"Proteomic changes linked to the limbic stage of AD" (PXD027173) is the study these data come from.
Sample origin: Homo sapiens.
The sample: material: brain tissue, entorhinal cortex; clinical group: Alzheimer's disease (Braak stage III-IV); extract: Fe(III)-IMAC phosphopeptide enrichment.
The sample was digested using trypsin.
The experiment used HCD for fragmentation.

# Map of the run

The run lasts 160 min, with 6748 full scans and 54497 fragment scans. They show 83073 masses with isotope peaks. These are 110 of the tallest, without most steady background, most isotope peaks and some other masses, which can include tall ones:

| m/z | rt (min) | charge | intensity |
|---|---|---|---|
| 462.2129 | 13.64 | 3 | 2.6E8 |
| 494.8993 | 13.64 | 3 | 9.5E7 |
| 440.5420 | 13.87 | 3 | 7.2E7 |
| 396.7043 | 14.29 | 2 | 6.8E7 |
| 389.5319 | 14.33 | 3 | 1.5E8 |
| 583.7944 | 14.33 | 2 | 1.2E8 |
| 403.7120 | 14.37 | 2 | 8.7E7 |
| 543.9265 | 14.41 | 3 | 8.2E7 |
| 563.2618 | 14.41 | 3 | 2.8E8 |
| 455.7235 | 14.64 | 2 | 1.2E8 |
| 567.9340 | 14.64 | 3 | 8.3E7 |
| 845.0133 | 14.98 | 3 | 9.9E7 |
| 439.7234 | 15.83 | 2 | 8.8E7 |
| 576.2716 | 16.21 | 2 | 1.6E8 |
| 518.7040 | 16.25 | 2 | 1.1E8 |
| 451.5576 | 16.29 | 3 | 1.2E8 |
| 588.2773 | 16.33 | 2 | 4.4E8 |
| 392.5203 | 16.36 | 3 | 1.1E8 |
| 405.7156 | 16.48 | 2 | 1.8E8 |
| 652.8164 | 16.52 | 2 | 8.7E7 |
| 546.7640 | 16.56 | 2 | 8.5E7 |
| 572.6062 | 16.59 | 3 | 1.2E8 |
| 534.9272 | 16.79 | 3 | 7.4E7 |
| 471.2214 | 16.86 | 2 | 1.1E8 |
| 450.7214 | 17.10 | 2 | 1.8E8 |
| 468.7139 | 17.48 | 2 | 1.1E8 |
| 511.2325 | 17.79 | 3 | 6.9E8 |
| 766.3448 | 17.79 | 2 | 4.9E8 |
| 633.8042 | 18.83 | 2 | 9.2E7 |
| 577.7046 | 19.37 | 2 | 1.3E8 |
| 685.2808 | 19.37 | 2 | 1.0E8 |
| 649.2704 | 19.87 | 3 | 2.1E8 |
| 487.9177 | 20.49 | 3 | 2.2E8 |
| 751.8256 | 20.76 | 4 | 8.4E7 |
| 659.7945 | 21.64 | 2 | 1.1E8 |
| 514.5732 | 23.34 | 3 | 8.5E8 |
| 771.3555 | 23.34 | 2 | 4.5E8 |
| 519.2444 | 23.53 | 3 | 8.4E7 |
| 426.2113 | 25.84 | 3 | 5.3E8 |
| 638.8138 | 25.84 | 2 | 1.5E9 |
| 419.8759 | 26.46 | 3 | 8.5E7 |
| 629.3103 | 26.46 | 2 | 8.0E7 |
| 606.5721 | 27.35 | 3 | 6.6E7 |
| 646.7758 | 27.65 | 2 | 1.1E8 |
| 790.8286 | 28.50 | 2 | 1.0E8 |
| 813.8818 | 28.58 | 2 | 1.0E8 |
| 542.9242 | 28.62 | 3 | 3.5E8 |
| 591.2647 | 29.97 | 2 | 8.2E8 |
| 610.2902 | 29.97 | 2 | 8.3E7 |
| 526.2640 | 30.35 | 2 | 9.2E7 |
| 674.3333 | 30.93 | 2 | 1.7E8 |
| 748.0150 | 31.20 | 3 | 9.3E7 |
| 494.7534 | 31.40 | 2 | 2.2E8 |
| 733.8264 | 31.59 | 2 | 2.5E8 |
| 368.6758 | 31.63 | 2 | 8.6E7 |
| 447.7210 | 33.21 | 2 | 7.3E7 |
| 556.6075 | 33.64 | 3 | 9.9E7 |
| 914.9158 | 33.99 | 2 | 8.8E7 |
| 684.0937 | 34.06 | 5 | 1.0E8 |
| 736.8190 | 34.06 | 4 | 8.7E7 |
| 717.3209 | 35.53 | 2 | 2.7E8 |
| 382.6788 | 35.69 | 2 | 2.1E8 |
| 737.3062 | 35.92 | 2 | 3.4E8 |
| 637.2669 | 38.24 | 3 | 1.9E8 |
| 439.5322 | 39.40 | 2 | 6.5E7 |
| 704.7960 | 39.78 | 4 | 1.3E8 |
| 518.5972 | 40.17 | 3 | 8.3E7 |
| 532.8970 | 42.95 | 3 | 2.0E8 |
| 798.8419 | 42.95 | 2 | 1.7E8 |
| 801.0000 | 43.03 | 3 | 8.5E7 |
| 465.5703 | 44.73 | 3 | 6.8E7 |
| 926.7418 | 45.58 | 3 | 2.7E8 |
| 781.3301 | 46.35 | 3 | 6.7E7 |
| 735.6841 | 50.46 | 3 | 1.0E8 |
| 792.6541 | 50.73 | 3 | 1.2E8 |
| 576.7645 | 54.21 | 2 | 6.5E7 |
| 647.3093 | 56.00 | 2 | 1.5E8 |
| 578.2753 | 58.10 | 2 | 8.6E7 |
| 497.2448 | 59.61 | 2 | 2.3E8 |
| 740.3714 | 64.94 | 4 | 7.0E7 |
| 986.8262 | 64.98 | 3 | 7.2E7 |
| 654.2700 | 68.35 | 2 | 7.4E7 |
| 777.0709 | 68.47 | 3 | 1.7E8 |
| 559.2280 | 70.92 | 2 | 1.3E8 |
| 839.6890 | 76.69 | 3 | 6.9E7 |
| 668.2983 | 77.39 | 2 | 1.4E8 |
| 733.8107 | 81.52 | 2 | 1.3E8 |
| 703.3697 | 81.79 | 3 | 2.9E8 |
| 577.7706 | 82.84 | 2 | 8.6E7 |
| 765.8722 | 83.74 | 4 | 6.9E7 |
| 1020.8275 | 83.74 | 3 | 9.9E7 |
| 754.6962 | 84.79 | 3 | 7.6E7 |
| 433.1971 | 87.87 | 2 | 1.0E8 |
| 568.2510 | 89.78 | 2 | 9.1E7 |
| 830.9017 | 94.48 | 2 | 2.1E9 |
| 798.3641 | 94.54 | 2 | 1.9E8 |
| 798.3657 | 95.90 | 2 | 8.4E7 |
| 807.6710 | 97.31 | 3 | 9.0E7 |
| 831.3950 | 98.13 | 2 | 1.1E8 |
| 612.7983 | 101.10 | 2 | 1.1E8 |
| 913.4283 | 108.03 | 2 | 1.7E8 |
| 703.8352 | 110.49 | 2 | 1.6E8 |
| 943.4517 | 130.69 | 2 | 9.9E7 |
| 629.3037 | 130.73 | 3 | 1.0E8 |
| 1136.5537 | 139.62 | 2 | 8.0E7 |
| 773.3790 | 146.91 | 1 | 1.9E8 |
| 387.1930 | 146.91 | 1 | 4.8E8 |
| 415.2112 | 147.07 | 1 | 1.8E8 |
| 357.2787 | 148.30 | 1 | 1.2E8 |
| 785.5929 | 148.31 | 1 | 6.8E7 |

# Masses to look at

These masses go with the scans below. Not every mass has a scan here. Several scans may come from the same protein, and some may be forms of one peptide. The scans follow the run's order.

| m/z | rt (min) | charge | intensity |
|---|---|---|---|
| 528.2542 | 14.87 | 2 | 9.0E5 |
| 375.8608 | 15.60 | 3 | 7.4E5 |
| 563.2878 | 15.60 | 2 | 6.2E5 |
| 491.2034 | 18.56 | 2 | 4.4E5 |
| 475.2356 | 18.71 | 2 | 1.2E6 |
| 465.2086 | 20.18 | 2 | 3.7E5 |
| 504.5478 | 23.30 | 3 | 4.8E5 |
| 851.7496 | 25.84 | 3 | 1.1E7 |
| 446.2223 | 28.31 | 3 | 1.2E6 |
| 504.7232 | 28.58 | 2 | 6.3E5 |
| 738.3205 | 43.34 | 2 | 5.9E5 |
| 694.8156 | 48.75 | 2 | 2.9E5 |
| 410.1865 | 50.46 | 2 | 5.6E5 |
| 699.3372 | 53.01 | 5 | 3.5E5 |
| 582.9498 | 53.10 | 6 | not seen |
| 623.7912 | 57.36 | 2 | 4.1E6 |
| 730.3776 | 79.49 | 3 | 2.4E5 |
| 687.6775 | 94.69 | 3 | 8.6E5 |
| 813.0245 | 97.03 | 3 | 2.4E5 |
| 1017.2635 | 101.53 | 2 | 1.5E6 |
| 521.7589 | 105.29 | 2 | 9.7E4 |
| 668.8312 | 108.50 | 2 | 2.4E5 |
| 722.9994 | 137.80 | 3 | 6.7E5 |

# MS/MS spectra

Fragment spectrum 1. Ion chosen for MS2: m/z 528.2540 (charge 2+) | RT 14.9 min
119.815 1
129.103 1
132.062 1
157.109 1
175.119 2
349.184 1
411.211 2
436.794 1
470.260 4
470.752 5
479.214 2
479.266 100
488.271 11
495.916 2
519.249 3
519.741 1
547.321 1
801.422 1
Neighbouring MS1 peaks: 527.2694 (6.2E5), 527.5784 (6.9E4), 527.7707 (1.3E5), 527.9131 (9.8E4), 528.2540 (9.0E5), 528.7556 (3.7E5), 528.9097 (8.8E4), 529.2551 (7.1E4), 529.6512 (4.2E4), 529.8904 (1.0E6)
Top hit: RQGS(ph)VVSSR, 99%
Protein: FERM domain-containing protein 8 (FRMD8, Q9BZ67)
Peak labels: 175.119 y(1); 349.184 y(3); 547.321 y(5); 157.109 y(1)-H2O; 801.422 y(8)-H3PO4; 411.211 b(4)-H3PO4; 479.266 precursor-H3PO4^2; 519.249 precursor-H2O^2; 519.741 precursor-NH3^2

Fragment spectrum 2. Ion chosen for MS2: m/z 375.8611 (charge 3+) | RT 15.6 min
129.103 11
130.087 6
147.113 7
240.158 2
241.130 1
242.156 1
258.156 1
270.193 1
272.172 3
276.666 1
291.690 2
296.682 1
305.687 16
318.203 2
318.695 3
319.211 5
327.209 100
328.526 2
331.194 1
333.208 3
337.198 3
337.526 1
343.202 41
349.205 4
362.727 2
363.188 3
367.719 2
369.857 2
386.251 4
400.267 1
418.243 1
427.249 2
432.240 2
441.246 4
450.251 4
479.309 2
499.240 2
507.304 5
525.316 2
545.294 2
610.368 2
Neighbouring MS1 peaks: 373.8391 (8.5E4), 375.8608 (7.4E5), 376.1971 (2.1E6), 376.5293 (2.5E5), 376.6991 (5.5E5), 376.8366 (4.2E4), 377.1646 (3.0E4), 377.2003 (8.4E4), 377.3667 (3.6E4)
Top hit: TRKPS(ph)LSEK, 99%
Protein: Inositol 1,4,5-triphosphate receptor associated 2 (IRAG2, Q12912)
Peak labels: 147.113 y(1); 363.188 y(3); 258.156 b(2); 386.251 b(3); 242.156 b(4)^2; 129.103 y(1)-H2O; 130.087 y(1)-NH3; 545.294 y(5)-H3PO4; 241.130 b(2)-NH3; 276.666 b(5)-H3PO4^2; 333.208 b(6)-H3PO4^2; 441.246 b(8)-H3PO4^2; 343.202 precursor-H3PO4^3; 369.857 precursor-H2O^3

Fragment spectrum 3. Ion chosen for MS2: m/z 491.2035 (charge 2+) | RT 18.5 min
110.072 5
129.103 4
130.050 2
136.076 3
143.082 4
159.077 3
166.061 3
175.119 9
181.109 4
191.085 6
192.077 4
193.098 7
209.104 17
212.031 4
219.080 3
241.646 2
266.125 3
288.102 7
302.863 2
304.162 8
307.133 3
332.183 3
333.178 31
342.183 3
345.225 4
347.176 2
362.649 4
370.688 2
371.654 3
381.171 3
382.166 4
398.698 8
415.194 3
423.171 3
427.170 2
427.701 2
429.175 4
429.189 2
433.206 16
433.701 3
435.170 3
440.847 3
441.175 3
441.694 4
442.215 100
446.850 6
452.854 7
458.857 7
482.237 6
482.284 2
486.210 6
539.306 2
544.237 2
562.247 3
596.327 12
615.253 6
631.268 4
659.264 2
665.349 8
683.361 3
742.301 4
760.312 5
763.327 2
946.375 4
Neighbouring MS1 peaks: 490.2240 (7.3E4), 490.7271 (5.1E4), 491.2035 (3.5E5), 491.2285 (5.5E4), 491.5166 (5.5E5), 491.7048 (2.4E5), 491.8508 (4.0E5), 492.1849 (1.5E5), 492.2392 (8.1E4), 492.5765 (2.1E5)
Top hit: SMS(ph)GGHGLR, 99%
Protein: Tuberin (TSC2, P49815)
Peak labels: 175.119 y(1); 345.225 y(3); 482.284 y(4); 241.646 y(4)^2; 539.306 y(5); 596.327 y(6); 763.327 y(7); 382.166 y(7)^2; 219.080 b(2); 665.349 y(7)-H3PO4; 333.178 y(7)-H3PO4^2; 398.698 y(8)-H3PO4^2; 288.102 b(3)-H3PO4; 191.085 a(2); 442.215 precursor-H3PO4^2; 110.072 immonium H

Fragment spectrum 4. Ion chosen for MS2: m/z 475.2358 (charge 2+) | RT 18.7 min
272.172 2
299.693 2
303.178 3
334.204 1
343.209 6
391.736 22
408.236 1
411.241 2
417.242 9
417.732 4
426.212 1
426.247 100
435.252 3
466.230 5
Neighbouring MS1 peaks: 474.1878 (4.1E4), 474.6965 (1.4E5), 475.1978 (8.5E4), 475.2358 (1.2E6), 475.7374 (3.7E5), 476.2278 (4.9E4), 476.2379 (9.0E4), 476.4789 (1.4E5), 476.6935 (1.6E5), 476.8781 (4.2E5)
Top hit: S(ph)PSGLRPR, 98%
Protein: Tuberin (TSC2, P49815)
Peak labels: 272.172 y(2); 299.693 y(5)^2; 343.209 y(6)^2; 391.736 y(7)^2; 411.241 y(3)-NH3; 334.204 y(6)-H2O^2; 426.247 precursor-H3PO4^2; 466.230 precursor-H2O^2

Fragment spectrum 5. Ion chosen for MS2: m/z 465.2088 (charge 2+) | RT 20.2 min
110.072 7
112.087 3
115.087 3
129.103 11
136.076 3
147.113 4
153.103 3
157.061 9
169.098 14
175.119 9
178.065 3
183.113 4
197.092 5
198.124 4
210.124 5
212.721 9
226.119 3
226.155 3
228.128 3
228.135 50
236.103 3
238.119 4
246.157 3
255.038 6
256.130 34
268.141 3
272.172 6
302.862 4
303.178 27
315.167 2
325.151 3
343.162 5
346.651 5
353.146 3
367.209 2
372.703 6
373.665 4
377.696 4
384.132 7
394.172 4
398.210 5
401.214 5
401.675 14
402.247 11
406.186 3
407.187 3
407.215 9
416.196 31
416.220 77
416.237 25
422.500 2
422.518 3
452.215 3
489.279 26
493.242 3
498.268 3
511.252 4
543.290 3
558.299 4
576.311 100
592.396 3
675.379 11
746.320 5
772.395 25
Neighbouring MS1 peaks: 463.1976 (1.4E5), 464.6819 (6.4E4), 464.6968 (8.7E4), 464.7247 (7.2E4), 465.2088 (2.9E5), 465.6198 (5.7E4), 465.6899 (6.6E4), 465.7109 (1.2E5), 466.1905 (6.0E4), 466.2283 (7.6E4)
Top hit: SS(ph)VSSVGAR, 85% / S(ph)SVSSVGAR, 15%
Protein: FERM domain-containing protein 8 (FRMD8, Q9BZ67) (or a close relative)
Peak labels under the best match: 175.119 y(1); 246.157 y(2); 303.178 y(3); 402.247 y(4); 489.279 y(5); 576.311 y(6); 675.379 y(7); 255.038 b(2); 558.299 y(6)-H2O; 372.703 y(8)-H3PO4^2; 157.061 b(2)-H3PO4; 256.130 b(3)-H3PO4; 343.162 b(4)-H3PO4; 416.220 precursor-H3PO4^2; 228.135 internal VGA; 315.167 internal SVGA; 112.087 immonium R-NH3

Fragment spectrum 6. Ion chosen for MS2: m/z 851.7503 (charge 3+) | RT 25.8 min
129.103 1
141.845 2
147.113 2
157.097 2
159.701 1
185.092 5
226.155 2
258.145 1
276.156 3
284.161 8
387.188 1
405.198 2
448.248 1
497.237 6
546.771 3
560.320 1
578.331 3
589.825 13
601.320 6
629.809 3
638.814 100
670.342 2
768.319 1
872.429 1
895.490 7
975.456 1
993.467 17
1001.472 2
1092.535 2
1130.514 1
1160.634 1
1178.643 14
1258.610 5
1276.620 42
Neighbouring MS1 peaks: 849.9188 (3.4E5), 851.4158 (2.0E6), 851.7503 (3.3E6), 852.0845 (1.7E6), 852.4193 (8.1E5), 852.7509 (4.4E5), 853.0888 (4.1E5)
Top hit: unidentified

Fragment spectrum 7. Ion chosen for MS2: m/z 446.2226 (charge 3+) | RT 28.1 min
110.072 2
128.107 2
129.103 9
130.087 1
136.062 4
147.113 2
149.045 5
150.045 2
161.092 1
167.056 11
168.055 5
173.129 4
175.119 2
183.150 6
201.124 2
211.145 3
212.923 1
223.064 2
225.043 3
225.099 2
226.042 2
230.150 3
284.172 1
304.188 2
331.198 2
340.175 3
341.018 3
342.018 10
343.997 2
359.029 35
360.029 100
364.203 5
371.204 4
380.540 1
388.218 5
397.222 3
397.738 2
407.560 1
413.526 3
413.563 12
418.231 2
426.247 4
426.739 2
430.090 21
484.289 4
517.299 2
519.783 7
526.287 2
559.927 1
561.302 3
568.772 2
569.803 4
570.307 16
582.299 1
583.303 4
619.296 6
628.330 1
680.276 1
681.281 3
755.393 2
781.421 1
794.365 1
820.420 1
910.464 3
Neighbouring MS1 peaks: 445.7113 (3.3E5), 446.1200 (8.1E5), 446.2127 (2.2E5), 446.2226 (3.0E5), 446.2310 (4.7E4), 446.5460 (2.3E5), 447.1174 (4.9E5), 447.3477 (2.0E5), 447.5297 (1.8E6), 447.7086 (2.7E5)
Top hit: VTKEDS(ph)LLSHK, 99%
Protein: Band 4.1-like protein 5 (EPB41L5, Q9HCM4)
Peak labels: 147.113 y(1); 284.172 y(2); 371.204 y(3); 484.289 y(4); 568.772 y(9)^2; 619.296 y(10)^2; 201.124 b(2); 129.103 y(1)-H2O; 130.087 y(1)-NH3; 781.421 y(7)-H3PO4; 910.464 y(8)-H3PO4; 519.783 y(9)-H3PO4^2; 570.307 y(10)-H3PO4^2; 755.393 b(7)-H3PO4; 173.129 a(2); 413.563 precursor-H3PO4^3; 110.072 immonium H

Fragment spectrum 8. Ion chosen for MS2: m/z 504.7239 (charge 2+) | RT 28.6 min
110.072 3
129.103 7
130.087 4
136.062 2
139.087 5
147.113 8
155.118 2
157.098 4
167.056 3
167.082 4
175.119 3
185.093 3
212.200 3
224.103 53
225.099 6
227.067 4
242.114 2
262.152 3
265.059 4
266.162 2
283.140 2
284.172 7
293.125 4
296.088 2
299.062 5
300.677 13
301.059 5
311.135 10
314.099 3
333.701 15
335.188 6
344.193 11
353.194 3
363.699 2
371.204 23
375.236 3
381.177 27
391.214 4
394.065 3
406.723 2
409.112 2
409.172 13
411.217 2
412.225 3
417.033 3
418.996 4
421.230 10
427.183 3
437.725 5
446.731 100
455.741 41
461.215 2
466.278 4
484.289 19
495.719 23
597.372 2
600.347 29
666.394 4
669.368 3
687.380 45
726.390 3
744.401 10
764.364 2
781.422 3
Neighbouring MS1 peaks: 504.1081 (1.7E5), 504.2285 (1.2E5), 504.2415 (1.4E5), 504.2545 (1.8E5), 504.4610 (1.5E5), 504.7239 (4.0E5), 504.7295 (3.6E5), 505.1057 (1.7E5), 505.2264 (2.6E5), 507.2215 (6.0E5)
Relative to scan 7, this peptide measures about 328.21 Da lighter. Recurring here: that scan's y(1), y(2), y(3) and y(4).
Top hit: EDS(ph)LLSHK, 99%
Protein: Band 4.1-like protein 5 (EPB41L5, Q9HCM4)
Peak labels: 147.113 y(1); 284.172 y(2); 371.204 y(3); 484.289 y(4); 597.372 y(5); 129.103 y(1)-H2O; 130.087 y(1)-NH3; 266.162 y(2)-H2O; 353.194 y(3)-H2O; 466.278 y(4)-H2O; 666.394 y(6)-H3PO4; 333.701 y(6)-H3PO4^2; 781.422 y(7)-H3PO4; 391.214 y(7)-H3PO4^2; 227.067 b(2)-H2O; 314.099 b(3)-H3PO4; 394.065 b(3)-H2O; 427.183 b(4)-H3PO4; 495.719 precursor-H2O^2; 110.072 immonium H

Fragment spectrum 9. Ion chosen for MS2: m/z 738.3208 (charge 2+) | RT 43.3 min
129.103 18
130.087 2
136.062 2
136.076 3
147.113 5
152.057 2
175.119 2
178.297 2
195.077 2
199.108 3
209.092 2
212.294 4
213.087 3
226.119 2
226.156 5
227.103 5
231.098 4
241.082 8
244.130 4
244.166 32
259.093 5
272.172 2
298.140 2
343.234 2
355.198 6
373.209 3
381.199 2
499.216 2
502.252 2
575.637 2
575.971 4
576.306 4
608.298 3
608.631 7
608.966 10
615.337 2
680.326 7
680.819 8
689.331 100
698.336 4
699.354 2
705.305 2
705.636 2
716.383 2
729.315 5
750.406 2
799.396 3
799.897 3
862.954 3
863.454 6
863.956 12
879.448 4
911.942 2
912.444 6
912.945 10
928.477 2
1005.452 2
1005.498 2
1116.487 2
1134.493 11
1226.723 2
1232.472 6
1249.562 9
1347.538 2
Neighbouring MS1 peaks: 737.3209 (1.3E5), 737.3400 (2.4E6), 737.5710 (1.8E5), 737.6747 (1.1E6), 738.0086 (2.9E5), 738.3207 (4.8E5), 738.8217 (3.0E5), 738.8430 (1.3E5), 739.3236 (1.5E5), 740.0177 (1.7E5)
Top hit: KDEGS(ph)YTLEEPK, 99%
Protein: Syndecan-3 (SDC3, O75056)
Peak labels: 147.113 y(1); 244.166 y(2); 373.209 y(3); 502.252 y(4); 615.337 y(5); 716.383 y(6); 879.448 y(7); 1347.538 y(11); 244.130 b(2); 1232.472 b(10); 129.103 y(1)-H2O; 130.087 y(1)-NH3; 226.156 y(2)-H2O; 355.198 y(3)-H2O; 699.354 y(6)-NH3; 1005.498 y(9)-H3PO4; 1249.562 y(11)-H3PO4; 226.119 b(2)-H2O; 227.103 b(2)-NH3; 499.216 b(5)-H3PO4; 1005.452 b(9)-H3PO4; 1134.493 b(10)-H3PO4; 689.331 precursor-H3PO4^2; 729.315 precursor-H2O^2; 231.098 internal EE-CO; 241.082 internal EE-H2O; 259.093 internal EE; 136.076 immonium Y

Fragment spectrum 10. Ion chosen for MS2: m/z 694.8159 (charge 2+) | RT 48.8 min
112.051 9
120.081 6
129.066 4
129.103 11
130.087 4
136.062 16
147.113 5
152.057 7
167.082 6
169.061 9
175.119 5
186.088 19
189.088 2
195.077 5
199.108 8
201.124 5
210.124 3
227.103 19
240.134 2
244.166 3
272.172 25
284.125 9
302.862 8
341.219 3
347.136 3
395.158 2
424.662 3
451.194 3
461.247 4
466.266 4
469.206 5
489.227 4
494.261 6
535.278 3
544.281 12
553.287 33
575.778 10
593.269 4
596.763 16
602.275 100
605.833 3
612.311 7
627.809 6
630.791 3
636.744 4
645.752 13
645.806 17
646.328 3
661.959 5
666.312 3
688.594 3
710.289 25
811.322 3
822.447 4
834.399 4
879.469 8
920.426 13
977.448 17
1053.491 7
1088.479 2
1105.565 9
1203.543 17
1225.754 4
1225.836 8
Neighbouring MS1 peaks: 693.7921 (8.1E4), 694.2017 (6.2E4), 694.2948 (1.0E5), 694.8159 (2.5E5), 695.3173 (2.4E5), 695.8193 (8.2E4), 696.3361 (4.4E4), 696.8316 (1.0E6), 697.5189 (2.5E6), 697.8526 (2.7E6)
Top hit: GQPEGPLPSSS(ph)PR, 75% / GQPEGPLPS(ph)SSPR, 15% / GQPEGPLPSS(ph)SPR, 10%
Protein: Tuberin (TSC2, P49815)
Peak labels under the best match: 175.119 y(1); 272.172 y(2); 710.289 y(6); 920.426 y(8); 977.448 y(9); 489.227 y(9)^2; 1203.543 y(11); 602.275 y(11)^2; 186.088 b(2); 469.206 b(5); 612.311 y(6)-H3PO4; 347.136 y(6)-NH3^2; 822.447 y(8)-H3PO4; 879.469 y(9)-H3PO4; 1088.479 y(10)-H2O; 1105.565 y(11)-H3PO4; 553.287 y(11)-H3PO4^2; 593.269 y(11)-H2O^2; 169.061 b(2)-NH3; 395.158 b(4)-NH3; 451.194 b(5)-H2O; 199.108 internal PE-CO; 227.103 internal PE; 284.125 internal PEG; 494.261 internal PEGPL

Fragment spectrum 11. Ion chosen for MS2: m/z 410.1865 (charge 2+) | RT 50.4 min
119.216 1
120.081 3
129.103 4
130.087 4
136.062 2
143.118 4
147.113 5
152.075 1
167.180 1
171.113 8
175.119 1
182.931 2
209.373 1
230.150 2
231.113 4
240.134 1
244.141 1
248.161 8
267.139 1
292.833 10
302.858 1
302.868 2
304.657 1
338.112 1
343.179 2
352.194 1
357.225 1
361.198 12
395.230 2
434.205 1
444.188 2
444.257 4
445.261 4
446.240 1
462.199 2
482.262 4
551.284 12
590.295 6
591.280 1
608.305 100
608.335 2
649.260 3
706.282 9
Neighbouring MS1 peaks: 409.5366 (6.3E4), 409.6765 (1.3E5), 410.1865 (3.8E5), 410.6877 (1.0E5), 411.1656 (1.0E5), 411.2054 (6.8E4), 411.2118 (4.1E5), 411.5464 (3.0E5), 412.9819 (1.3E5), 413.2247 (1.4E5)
Top hit: LGS(ph)SFTK, 99%
Protein: UTP--glucose-1-phosphate uridylyltransferase (UGP2, Q16851)
Peak labels: 147.113 y(1); 248.161 y(2); 395.230 y(3); 482.262 y(4); 649.260 y(5); 706.282 y(6); 171.113 b(2); 338.112 b(3); 129.103 y(1)-H2O; 130.087 y(1)-NH3; 230.150 y(2)-H2O; 551.284 y(5)-H3PO4; 608.305 y(6)-H3PO4; 304.657 y(6)-H3PO4^2; 240.134 b(3)-H3PO4; 143.118 a(2); 361.198 precursor-H3PO4^2; 120.081 immonium F

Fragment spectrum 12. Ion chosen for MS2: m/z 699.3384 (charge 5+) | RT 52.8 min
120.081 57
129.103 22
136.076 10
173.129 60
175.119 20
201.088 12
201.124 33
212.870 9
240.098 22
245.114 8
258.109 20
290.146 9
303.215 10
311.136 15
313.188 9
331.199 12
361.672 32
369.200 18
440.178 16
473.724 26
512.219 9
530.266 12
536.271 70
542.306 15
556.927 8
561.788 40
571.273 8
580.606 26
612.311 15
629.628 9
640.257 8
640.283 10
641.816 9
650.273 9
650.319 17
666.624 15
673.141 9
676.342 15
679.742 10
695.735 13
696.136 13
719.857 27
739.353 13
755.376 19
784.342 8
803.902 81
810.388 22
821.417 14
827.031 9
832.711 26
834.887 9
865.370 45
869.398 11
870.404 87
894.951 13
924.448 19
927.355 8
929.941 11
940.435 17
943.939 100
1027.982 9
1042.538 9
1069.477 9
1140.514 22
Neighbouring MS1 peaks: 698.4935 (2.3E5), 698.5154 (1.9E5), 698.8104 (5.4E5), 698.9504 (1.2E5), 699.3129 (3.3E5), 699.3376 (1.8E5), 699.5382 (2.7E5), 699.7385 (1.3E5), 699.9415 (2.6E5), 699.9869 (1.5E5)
Top hit: RRS(ph)LEPAENVHGAGGGAFPASQTPSKPASADGHR, 90%
Protein: Proto-oncogene tyrosine-protein kinase Src (SRC, P12931)
Peak labels: 175.119 y(1); 369.200 y(3); 810.388 y(8); 561.788 y(11)^2; 612.311 y(12)^2; 676.342 y(13)^2; 719.857 y(14)^2; 755.376 y(15)^2; 803.902 y(16)^2; 536.271 y(16)^3; 924.448 y(29)^3; 361.672 b(5)^2; 834.887 b(16)^2; 556.927 b(16)^3; 870.404 b(17)^2; 580.606 b(17)^3; 943.939 b(18)^2; 629.628 b(18)^3; 1027.982 b(20)^2; 821.417 b(17)-H3PO4^2; 894.951 b(18)-H3PO4^2; 679.742 precursor-H3PO4^5; 695.735 precursor-H2O^5; 201.088 internal AE; 313.188 internal PSK; 120.081 immonium F

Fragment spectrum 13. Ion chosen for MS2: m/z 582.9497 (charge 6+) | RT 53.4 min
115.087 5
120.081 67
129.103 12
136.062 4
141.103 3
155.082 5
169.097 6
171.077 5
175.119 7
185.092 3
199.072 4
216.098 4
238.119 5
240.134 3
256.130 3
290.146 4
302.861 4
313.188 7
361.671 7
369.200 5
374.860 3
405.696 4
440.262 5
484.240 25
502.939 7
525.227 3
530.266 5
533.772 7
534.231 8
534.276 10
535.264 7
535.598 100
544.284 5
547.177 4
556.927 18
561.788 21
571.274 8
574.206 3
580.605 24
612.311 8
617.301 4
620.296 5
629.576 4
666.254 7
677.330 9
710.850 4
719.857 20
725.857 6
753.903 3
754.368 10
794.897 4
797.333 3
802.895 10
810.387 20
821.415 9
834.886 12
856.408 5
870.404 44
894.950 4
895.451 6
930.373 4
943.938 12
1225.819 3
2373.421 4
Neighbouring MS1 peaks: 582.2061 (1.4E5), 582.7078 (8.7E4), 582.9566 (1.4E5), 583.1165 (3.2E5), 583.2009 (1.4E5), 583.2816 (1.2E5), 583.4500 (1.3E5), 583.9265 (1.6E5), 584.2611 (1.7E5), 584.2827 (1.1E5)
The same neutral mass as scan 12, at another charge. Recurring here: scan 12's b(17)^3, b(18)^2, y(1), y(3), y(8), y(11)^2, y(12)^2 and y(14)^2.
Top hit: RRS(ph)LEPAENVHGAGGGAFPASQTPSKPASADGHR, 90%
Protein: Proto-oncogene tyrosine-protein kinase Src (SRC, P12931)
Peak labels: 175.119 y(1); 369.200 y(3); 810.387 y(8); 405.696 y(8)^2; 561.788 y(11)^2; 374.860 y(11)^3; 612.311 y(12)^2; 719.857 y(14)^2; 754.368 y(24)^3; 361.671 b(5)^2; 834.886 b(16)^2; 556.927 b(16)^3; 870.404 b(17)^2; 580.605 b(17)^3; 943.938 b(18)^2; 710.850 y(14)-H2O^2; 794.897 y(16)-H2O^2; 821.415 b(17)-H3PO4^2; 894.950 b(18)-H3PO4^2; 141.103 internal PA-CO; 169.097 internal PA; 185.092 internal PS; 216.098 internal SQ; 238.119 internal PAS-H2O; 256.130 internal PAS; 313.188 internal PSK; 120.081 immonium F; 895.451 b(18)-H3PO4^2 iso1

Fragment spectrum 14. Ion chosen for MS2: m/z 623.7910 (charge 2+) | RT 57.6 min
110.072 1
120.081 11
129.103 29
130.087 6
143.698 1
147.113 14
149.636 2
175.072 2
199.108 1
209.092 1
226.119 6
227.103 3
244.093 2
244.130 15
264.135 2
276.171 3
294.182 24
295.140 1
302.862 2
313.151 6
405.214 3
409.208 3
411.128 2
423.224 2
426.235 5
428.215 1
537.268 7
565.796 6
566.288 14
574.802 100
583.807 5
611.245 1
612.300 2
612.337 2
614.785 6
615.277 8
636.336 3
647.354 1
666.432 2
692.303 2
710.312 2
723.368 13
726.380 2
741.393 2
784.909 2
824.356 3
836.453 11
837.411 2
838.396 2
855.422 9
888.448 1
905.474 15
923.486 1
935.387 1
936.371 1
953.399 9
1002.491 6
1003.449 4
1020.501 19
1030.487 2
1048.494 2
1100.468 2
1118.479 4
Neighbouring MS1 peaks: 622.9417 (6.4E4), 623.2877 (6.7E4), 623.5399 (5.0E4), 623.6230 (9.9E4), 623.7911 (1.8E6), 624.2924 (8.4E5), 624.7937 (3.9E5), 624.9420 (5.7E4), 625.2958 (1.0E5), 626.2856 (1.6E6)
Top hit: KDS(ph)LSVNEFK, 99%
Protein: Protein S100-A13 (S100A13, Q99584)
Peak labels: 147.113 y(1); 294.182 y(2); 423.224 y(3); 537.268 y(4); 636.336 y(5); 723.368 y(6); 836.453 y(7); 1003.449 y(8); 1118.479 y(9); 244.130 b(2); 411.128 b(3); 611.245 b(5); 710.312 b(6); 824.356 b(7); 953.399 b(8); 1100.468 b(9); 129.103 y(1)-H2O; 130.087 y(1)-NH3; 276.171 y(2)-H2O; 405.214 y(3)-H2O; 905.474 y(8)-H3PO4; 1020.501 y(9)-H3PO4; 226.119 b(2)-H2O; 227.103 b(2)-NH3; 313.151 b(3)-H3PO4; 426.235 b(4)-H3PO4; 612.337 b(6)-H3PO4; 692.303 b(6)-H2O; 726.380 b(7)-H3PO4; 855.422 b(8)-H3PO4; 935.387 b(8)-H2O; 936.371 b(8)-NH3; 428.215 b(8)-H3PO4^2; 1002.491 b(9)-H3PO4; 574.802 precursor-H3PO4^2; 614.785 precursor-H2O^2; 615.277 precursor-NH3^2; 244.093 internal NE; 120.081 immonium F

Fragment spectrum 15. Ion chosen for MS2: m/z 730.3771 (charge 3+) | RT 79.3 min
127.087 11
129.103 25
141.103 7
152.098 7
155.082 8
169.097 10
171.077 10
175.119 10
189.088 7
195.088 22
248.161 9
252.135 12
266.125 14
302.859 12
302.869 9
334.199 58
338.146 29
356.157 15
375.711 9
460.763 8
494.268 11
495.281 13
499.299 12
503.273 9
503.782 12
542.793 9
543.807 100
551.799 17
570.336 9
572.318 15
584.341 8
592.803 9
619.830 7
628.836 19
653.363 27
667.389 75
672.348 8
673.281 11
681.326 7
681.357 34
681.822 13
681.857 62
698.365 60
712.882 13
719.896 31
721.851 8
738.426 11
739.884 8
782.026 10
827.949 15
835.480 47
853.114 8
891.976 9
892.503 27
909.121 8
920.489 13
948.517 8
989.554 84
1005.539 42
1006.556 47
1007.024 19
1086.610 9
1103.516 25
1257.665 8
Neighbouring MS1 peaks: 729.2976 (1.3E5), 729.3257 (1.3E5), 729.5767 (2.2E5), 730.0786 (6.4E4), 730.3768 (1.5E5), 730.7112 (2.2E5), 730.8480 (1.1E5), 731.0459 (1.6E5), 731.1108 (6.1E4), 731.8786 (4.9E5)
Top hit: KTSGPLS(ph)PPTGPPGPAPAGPAVR, 98%
Protein: Tuberin (TSC2, P49815)
Peak labels: 175.119 y(1); 499.299 y(5); 570.336 y(6); 667.389 y(7); 334.199 y(7)^2; 738.426 y(8); 835.480 y(9); 892.503 y(10); 989.554 y(11); 495.281 y(11)^2; 1086.610 y(12); 543.807 y(12)^2; 572.318 y(13)^2; 719.896 y(16)^2; 584.341 b(6); 1103.516 b(11); 653.363 b(7)-H3PO4; 375.711 b(8)-H3PO4^2; 948.517 b(10)-H3PO4; 1005.539 b(11)-H3PO4; 503.273 b(11)-H3PO4^2; 551.799 b(12)-H3PO4^2; 628.836 b(14)-H3PO4^2; 712.882 b(16)-H3PO4^2; 127.087 internal GP-CO; 141.103 internal PA-CO; 155.082 internal GP; 169.097 internal PA; 171.077 internal TS-H2O; 189.088 internal TS; 252.135 internal GPP

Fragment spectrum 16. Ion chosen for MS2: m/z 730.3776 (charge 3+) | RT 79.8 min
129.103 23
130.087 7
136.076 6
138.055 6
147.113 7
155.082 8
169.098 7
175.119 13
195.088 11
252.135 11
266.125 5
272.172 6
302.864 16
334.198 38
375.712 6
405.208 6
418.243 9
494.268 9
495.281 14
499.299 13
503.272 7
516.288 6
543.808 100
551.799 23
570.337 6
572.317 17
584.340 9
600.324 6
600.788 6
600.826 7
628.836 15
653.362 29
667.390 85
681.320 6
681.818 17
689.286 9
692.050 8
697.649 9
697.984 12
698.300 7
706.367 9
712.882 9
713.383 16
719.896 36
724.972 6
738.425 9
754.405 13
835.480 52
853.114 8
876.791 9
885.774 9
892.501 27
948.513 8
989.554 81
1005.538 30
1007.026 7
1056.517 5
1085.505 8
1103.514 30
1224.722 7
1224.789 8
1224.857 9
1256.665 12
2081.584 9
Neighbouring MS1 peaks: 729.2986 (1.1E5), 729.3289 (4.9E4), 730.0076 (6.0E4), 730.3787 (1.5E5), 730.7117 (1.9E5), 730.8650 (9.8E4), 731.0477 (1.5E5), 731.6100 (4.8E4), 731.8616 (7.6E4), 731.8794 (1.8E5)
Same precursor as scan 15. Shared peaks include scan 15's y(8), y(9), y(10), y(11), y(11)^2, y(12)^2, y(13)^2 and y(16)^2.
Top hit: KTSGPLS(ph)PPTGPPGPAPAGPAVR, 99%
Protein: Tuberin (TSC2, P49815)
Peak labels: 175.119 y(1); 499.299 y(5); 570.337 y(6); 667.390 y(7); 334.198 y(7)^2; 738.425 y(8); 835.480 y(9); 418.243 y(9)^2; 892.501 y(10); 989.554 y(11); 495.281 y(11)^2; 543.808 y(12)^2; 572.317 y(13)^2; 719.896 y(16)^2; 584.340 b(6); 1103.514 b(11); 600.788 b(12)^2; 754.405 y(17)-H3PO4^2; 653.362 b(7)-H3PO4; 375.712 b(8)-H3PO4^2; 948.513 b(10)-H3PO4; 1005.538 b(11)-H3PO4; 1085.505 b(11)-H2O; 503.272 b(11)-H3PO4^2; 551.799 b(12)-H3PO4^2; 600.324 b(13)-H3PO4^2; 1256.665 b(14)-H3PO4; 628.836 b(14)-H3PO4^2; 712.882 b(16)-H3PO4^2; 155.082 internal GP; 169.098 internal PA; 252.135 internal GPP; 600.826 b(13)-H3PO4^2 iso1

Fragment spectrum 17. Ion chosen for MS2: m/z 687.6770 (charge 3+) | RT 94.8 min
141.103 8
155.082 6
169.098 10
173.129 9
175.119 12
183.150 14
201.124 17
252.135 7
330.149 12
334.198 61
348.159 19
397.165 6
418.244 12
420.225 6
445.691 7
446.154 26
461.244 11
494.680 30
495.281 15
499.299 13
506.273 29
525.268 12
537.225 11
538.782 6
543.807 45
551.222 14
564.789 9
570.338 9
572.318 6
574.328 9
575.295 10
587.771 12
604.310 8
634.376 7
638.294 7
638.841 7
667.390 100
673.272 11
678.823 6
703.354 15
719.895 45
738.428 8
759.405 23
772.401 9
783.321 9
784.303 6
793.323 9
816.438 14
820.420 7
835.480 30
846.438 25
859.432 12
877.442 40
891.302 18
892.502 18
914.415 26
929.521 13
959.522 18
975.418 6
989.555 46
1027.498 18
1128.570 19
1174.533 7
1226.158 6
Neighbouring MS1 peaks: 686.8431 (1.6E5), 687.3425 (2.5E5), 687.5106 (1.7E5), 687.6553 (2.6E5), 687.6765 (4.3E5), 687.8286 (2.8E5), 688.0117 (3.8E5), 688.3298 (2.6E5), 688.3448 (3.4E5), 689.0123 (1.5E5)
Compared with scan 15, the neutral mass is about 128.10 Da lighter. Recurring here: scan 15's y(8), y(9), y(10), y(11), y(11)^2, y(12)^2, y(13)^2 and y(16)^2. Moved by the same mass: scan 15's b(11) to 975.418 (b(10) here).
Top hit: TSGPLS(ph)PPTGPPGPAPAGPAVR, 55% / T(ph)SGPLSPPTGPPGPAPAGPAVR, 20% / TS(ph)GPLSPPTGPPGPAPAGPAVR, 20%
Protein: Tuberin (TSC2, P49815)
Peak labels under the best match: 175.119 y(1); 499.299 y(5); 570.338 y(6); 667.390 y(7); 334.198 y(7)^2; 738.428 y(8); 835.480 y(9); 418.244 y(9)^2; 892.502 y(10); 989.555 y(11); 495.281 y(11)^2; 543.807 y(12)^2; 572.318 y(13)^2; 719.895 y(16)^2; 975.418 b(10); 525.268 b(6)-H3PO4; 820.420 b(9)-H3PO4; 877.442 b(10)-H3PO4; 1128.570 b(13)-H3PO4; 141.103 internal PA-CO; 155.082 internal GP; 169.098 internal PA; 252.135 internal GPP; 420.225 internal PPGPA

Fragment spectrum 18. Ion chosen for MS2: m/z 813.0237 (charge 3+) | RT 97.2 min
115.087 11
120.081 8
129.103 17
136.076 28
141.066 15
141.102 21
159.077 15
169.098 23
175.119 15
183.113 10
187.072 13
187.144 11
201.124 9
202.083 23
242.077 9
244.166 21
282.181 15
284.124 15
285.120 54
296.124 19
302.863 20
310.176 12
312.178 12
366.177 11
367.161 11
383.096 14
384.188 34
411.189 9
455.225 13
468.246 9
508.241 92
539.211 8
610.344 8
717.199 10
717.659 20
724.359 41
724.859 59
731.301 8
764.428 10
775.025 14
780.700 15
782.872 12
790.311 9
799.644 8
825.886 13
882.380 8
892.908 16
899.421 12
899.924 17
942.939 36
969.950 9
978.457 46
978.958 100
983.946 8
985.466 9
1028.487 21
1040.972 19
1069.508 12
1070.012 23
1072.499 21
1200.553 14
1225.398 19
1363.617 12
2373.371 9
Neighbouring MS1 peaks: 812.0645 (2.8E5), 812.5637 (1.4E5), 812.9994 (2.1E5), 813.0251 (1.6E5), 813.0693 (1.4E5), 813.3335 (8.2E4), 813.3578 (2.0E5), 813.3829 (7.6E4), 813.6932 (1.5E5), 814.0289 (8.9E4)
Top hit: SNT(ph)VASFSSLYQSSC(cam)QGQLHR, 95%
Protein: Tuberin (TSC2, P49815)
Peak labels: 175.119 y(1); 312.178 y(2); 610.344 y(5); 985.466 y(8); 1072.499 y(9); 1200.553 y(10); 1363.617 y(11); 825.886 y(14)^2; 899.421 y(15)^2; 942.939 y(16)^2; 978.457 y(17)^2; 202.083 b(2); 383.096 b(3); 969.950 y(17)-NH3^2; 1069.508 y(19)-H3PO4^2; 285.120 b(3)-H3PO4; 384.188 b(4)-H3PO4; 455.225 b(5)-H3PO4; 120.081 immonium F; 136.076 immonium Y; 899.924 y(15)^2 iso1; 978.958 y(17)^2 iso1; 1070.012 y(19)-H3PO4^2 iso1

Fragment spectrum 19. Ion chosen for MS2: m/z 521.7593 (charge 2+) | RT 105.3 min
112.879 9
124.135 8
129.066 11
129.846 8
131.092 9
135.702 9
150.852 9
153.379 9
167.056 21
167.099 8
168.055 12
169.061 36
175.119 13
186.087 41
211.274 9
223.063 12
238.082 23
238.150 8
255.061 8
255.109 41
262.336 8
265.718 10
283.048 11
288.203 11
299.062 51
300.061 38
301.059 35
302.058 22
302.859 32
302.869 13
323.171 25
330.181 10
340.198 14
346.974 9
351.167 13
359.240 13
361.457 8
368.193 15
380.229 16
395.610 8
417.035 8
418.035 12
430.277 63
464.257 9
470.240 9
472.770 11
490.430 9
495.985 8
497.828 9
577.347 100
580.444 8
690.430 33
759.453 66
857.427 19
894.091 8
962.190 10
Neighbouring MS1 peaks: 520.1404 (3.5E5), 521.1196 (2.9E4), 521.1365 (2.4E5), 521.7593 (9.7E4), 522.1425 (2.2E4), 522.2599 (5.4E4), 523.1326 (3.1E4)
Top hit: GQS(ph)LFAALR, 99%
Protein: FERM domain-containing protein 8 (FRMD8, Q9BZ67)
Peak labels: 175.119 y(1); 288.203 y(2); 359.240 y(3); 430.277 y(4); 577.347 y(5); 690.430 y(6); 857.427 y(7); 186.087 b(2); 759.453 y(7)-H3PO4; 380.229 y(7)-H3PO4^2; 169.061 b(2)-NH3; 255.109 b(3)-H3PO4; 368.193 b(4)-H3PO4; 472.770 precursor-H3PO4^2

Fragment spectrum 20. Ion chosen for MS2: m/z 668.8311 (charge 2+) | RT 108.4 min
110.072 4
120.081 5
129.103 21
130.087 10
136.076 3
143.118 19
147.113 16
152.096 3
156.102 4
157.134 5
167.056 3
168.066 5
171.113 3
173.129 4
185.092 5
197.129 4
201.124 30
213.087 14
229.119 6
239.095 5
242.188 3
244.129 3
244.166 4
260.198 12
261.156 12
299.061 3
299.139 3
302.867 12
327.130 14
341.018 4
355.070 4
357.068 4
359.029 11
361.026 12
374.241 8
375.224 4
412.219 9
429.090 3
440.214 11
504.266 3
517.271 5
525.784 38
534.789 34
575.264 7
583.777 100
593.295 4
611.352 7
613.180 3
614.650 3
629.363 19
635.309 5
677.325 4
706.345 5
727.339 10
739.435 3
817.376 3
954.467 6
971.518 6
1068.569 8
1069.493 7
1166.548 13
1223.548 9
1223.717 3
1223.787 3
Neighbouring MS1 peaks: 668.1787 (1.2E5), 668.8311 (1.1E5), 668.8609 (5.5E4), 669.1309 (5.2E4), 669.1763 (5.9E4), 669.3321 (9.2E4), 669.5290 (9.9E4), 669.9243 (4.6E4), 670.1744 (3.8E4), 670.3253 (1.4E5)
Top hit: GLPDNIS(ph)SVLNK, 60% / GLPDNISS(ph)VLNK, 40%
Protein: UTP--glucose-1-phosphate uridylyltransferase (UGP2, Q16851)
Peak labels under the best match: 147.113 y(1); 261.156 y(2); 374.241 y(3); 727.339 y(6); 954.467 y(8); 1069.493 y(9); 1166.548 y(10); 583.777 y(10)^2; 171.113 b(2); 129.103 y(1)-H2O; 130.087 y(1)-NH3; 244.129 y(2)-NH3; 629.363 y(6)-H3PO4; 971.518 y(9)-H3PO4; 1068.569 y(10)-H3PO4; 534.789 y(10)-H3PO4^2; 575.264 y(10)-NH3^2; 593.295 b(6)-NH3; 143.118 a(2); 185.092 internal PD-CO; 213.087 internal PD; 327.130 internal PDN; 440.214 internal LPDN

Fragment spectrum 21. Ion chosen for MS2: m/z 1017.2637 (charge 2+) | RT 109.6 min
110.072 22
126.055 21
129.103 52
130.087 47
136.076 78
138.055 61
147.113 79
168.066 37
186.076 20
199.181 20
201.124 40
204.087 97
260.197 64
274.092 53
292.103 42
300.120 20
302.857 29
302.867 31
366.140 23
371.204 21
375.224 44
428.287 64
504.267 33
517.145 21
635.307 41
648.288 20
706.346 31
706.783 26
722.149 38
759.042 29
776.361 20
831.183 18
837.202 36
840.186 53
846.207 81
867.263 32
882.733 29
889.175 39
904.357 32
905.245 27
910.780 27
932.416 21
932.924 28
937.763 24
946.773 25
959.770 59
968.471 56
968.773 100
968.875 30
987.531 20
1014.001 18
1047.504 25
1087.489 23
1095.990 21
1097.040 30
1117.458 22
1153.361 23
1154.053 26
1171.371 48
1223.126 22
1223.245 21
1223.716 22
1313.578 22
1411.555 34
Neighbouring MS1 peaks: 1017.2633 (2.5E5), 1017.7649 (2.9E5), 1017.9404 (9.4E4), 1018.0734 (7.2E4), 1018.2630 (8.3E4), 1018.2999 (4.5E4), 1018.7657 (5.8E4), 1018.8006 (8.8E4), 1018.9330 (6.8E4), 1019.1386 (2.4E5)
Top hit: no peptide assigned

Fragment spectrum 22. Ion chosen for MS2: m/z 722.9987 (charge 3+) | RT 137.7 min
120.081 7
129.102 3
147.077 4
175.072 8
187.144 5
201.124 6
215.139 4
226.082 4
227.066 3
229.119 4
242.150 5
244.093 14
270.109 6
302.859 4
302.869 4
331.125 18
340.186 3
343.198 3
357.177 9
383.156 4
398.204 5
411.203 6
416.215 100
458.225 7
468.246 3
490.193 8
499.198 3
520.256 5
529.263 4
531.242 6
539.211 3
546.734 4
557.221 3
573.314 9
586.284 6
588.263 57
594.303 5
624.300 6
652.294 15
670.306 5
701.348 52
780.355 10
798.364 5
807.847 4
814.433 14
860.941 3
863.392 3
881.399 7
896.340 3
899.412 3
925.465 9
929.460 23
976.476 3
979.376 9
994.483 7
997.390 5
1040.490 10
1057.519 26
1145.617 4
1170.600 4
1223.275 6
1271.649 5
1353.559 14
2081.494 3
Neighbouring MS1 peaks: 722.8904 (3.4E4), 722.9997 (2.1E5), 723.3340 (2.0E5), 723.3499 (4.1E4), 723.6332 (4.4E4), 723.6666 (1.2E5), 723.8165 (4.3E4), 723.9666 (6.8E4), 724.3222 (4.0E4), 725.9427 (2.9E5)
Top hit: S(ph)SSSPELQTLQDILGDPGDK, 35% / SSSS(ph)PELQTLQDILGDPGDK, 35% / SSS(ph)SPELQTLQDILGDPGDK, 25%
Protein: Tuberin (TSC2, P49815)
Peak labels under the best match: 416.215 y(4); 531.242 y(5); 588.263 y(6); 701.348 y(7); 814.433 y(8); 929.460 y(9); 1057.519 y(10); 529.263 y(10)^2; 1170.600 y(11); 1271.649 y(12); 896.340 b(8); 997.390 b(9); 1353.559 b(12); 129.102 y(1)-H2O; 398.204 y(4)-H2O; 1040.490 y(10)-NH3; 520.256 y(10)-H2O^2; 860.941 y(16)-H2O^2; 244.093 b(3)-H3PO4; 331.125 b(4)-H3PO4; 557.221 b(6)-H3PO4; 670.306 b(7)-H3PO4; 798.364 b(8)-H3PO4; 899.412 b(9)-H3PO4; 979.376 b(9)-H2O; 147.077 internal SS-CO; 175.072 internal SS; 187.144 internal TL-CO; 201.124 internal DI-CO; 215.139 internal TL; 229.119 internal DI; 242.150 internal LQ; 270.109 internal GDP; 340.186 internal PEL; 343.198 internal LQT; 357.177 internal LQD; 458.225 internal TLQD; 468.246 internal PELQ

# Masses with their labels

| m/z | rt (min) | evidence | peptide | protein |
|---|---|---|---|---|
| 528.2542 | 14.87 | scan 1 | RQGS(ph)VVSSR | FRMD8 |
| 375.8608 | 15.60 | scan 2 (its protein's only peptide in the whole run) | TRKPS(ph)LSEK | IRAG2 (rests on one peptide) |
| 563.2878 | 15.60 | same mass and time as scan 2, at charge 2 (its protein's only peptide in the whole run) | TRKPS(ph)LSEK | IRAG2 (rests on one peptide) |
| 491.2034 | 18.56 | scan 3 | SMS(ph)GGHGLR | TSC2 |
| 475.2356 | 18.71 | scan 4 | S(ph)PSGLRPR | TSC2 |
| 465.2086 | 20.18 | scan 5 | SS(ph)VSSVGAR (site uncertain) | FRMD8 (or a close relative) |
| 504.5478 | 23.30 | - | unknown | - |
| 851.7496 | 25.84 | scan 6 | unknown | - |
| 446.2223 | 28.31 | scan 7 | VTKEDS(ph)LLSHK | EPB41L5 |
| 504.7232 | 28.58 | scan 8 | EDS(ph)LLSHK | EPB41L5 |
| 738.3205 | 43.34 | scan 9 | KDEGS(ph)YTLEEPK | SDC3 |
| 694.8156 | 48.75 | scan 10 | GQPEGPLPSSS(ph)PR (site uncertain) | TSC2 |
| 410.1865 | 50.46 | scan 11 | LGS(ph)SFTK | UGP2 |
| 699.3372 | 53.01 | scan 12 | RRS(ph)LEPAENVHGAGGGAFPASQTPSKPASADGHR | SRC |
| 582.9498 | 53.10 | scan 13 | RRS(ph)LEPAENVHGAGGGAFPASQTPSKPASADGHR | SRC |
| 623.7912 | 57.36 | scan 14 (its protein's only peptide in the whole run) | KDS(ph)LSVNEFK | S100A13 (rests on one peptide) |
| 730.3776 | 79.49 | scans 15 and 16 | KTSGPLS(ph)PPTGPPGPAPAGPAVR | TSC2 |
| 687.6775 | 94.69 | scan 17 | TSGPLS(ph)PPTGPPGPAPAGPAVR (site uncertain) | TSC2 |
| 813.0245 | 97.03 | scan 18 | SNT(ph)VASFSSLYQSSC(cam)QGQLHR | TSC2 |
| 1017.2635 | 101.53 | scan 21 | unknown | - |
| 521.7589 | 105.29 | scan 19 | GQS(ph)LFAALR | FRMD8 |
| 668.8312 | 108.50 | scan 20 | GLPDNIS(ph)SVLNK (site uncertain) | UGP2 |
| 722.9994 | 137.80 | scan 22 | S(ph)SSSPELQTLQDILGDPGDK (site uncertain) | TSC2 |

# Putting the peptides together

- Scans 1, 5 and 19: 3 peptides of FERM domain-containing protein 8 (FRMD8, Q9BZ67). These scans cover residues 20-28, 209-217 and 405-413 of its 464 residues. 1 of the peptides could also come from a close relative.
- Scans 3, 4, 10, 15, 16, 17, 18 and 22: 7 peptides of Tuberin (TSC2, P49815). These scans cover residues 658-680, 1130-1138, 1269-1289, 1385-1404 and 1439-1459 of its 1807 residues.
- Scans 7 and 8: 2 peptides of Band 4.1-like protein 5 (EPB41L5, Q9HCM4). These scans cover residues 577-587 of its 733 residues.
- Scans 11 and 20: 2 peptides of UTP--glucose-1-phosphate uridylyltransferase (UGP2, Q16851). These scans cover residues 96-107 and 432-438 of its 508 residues.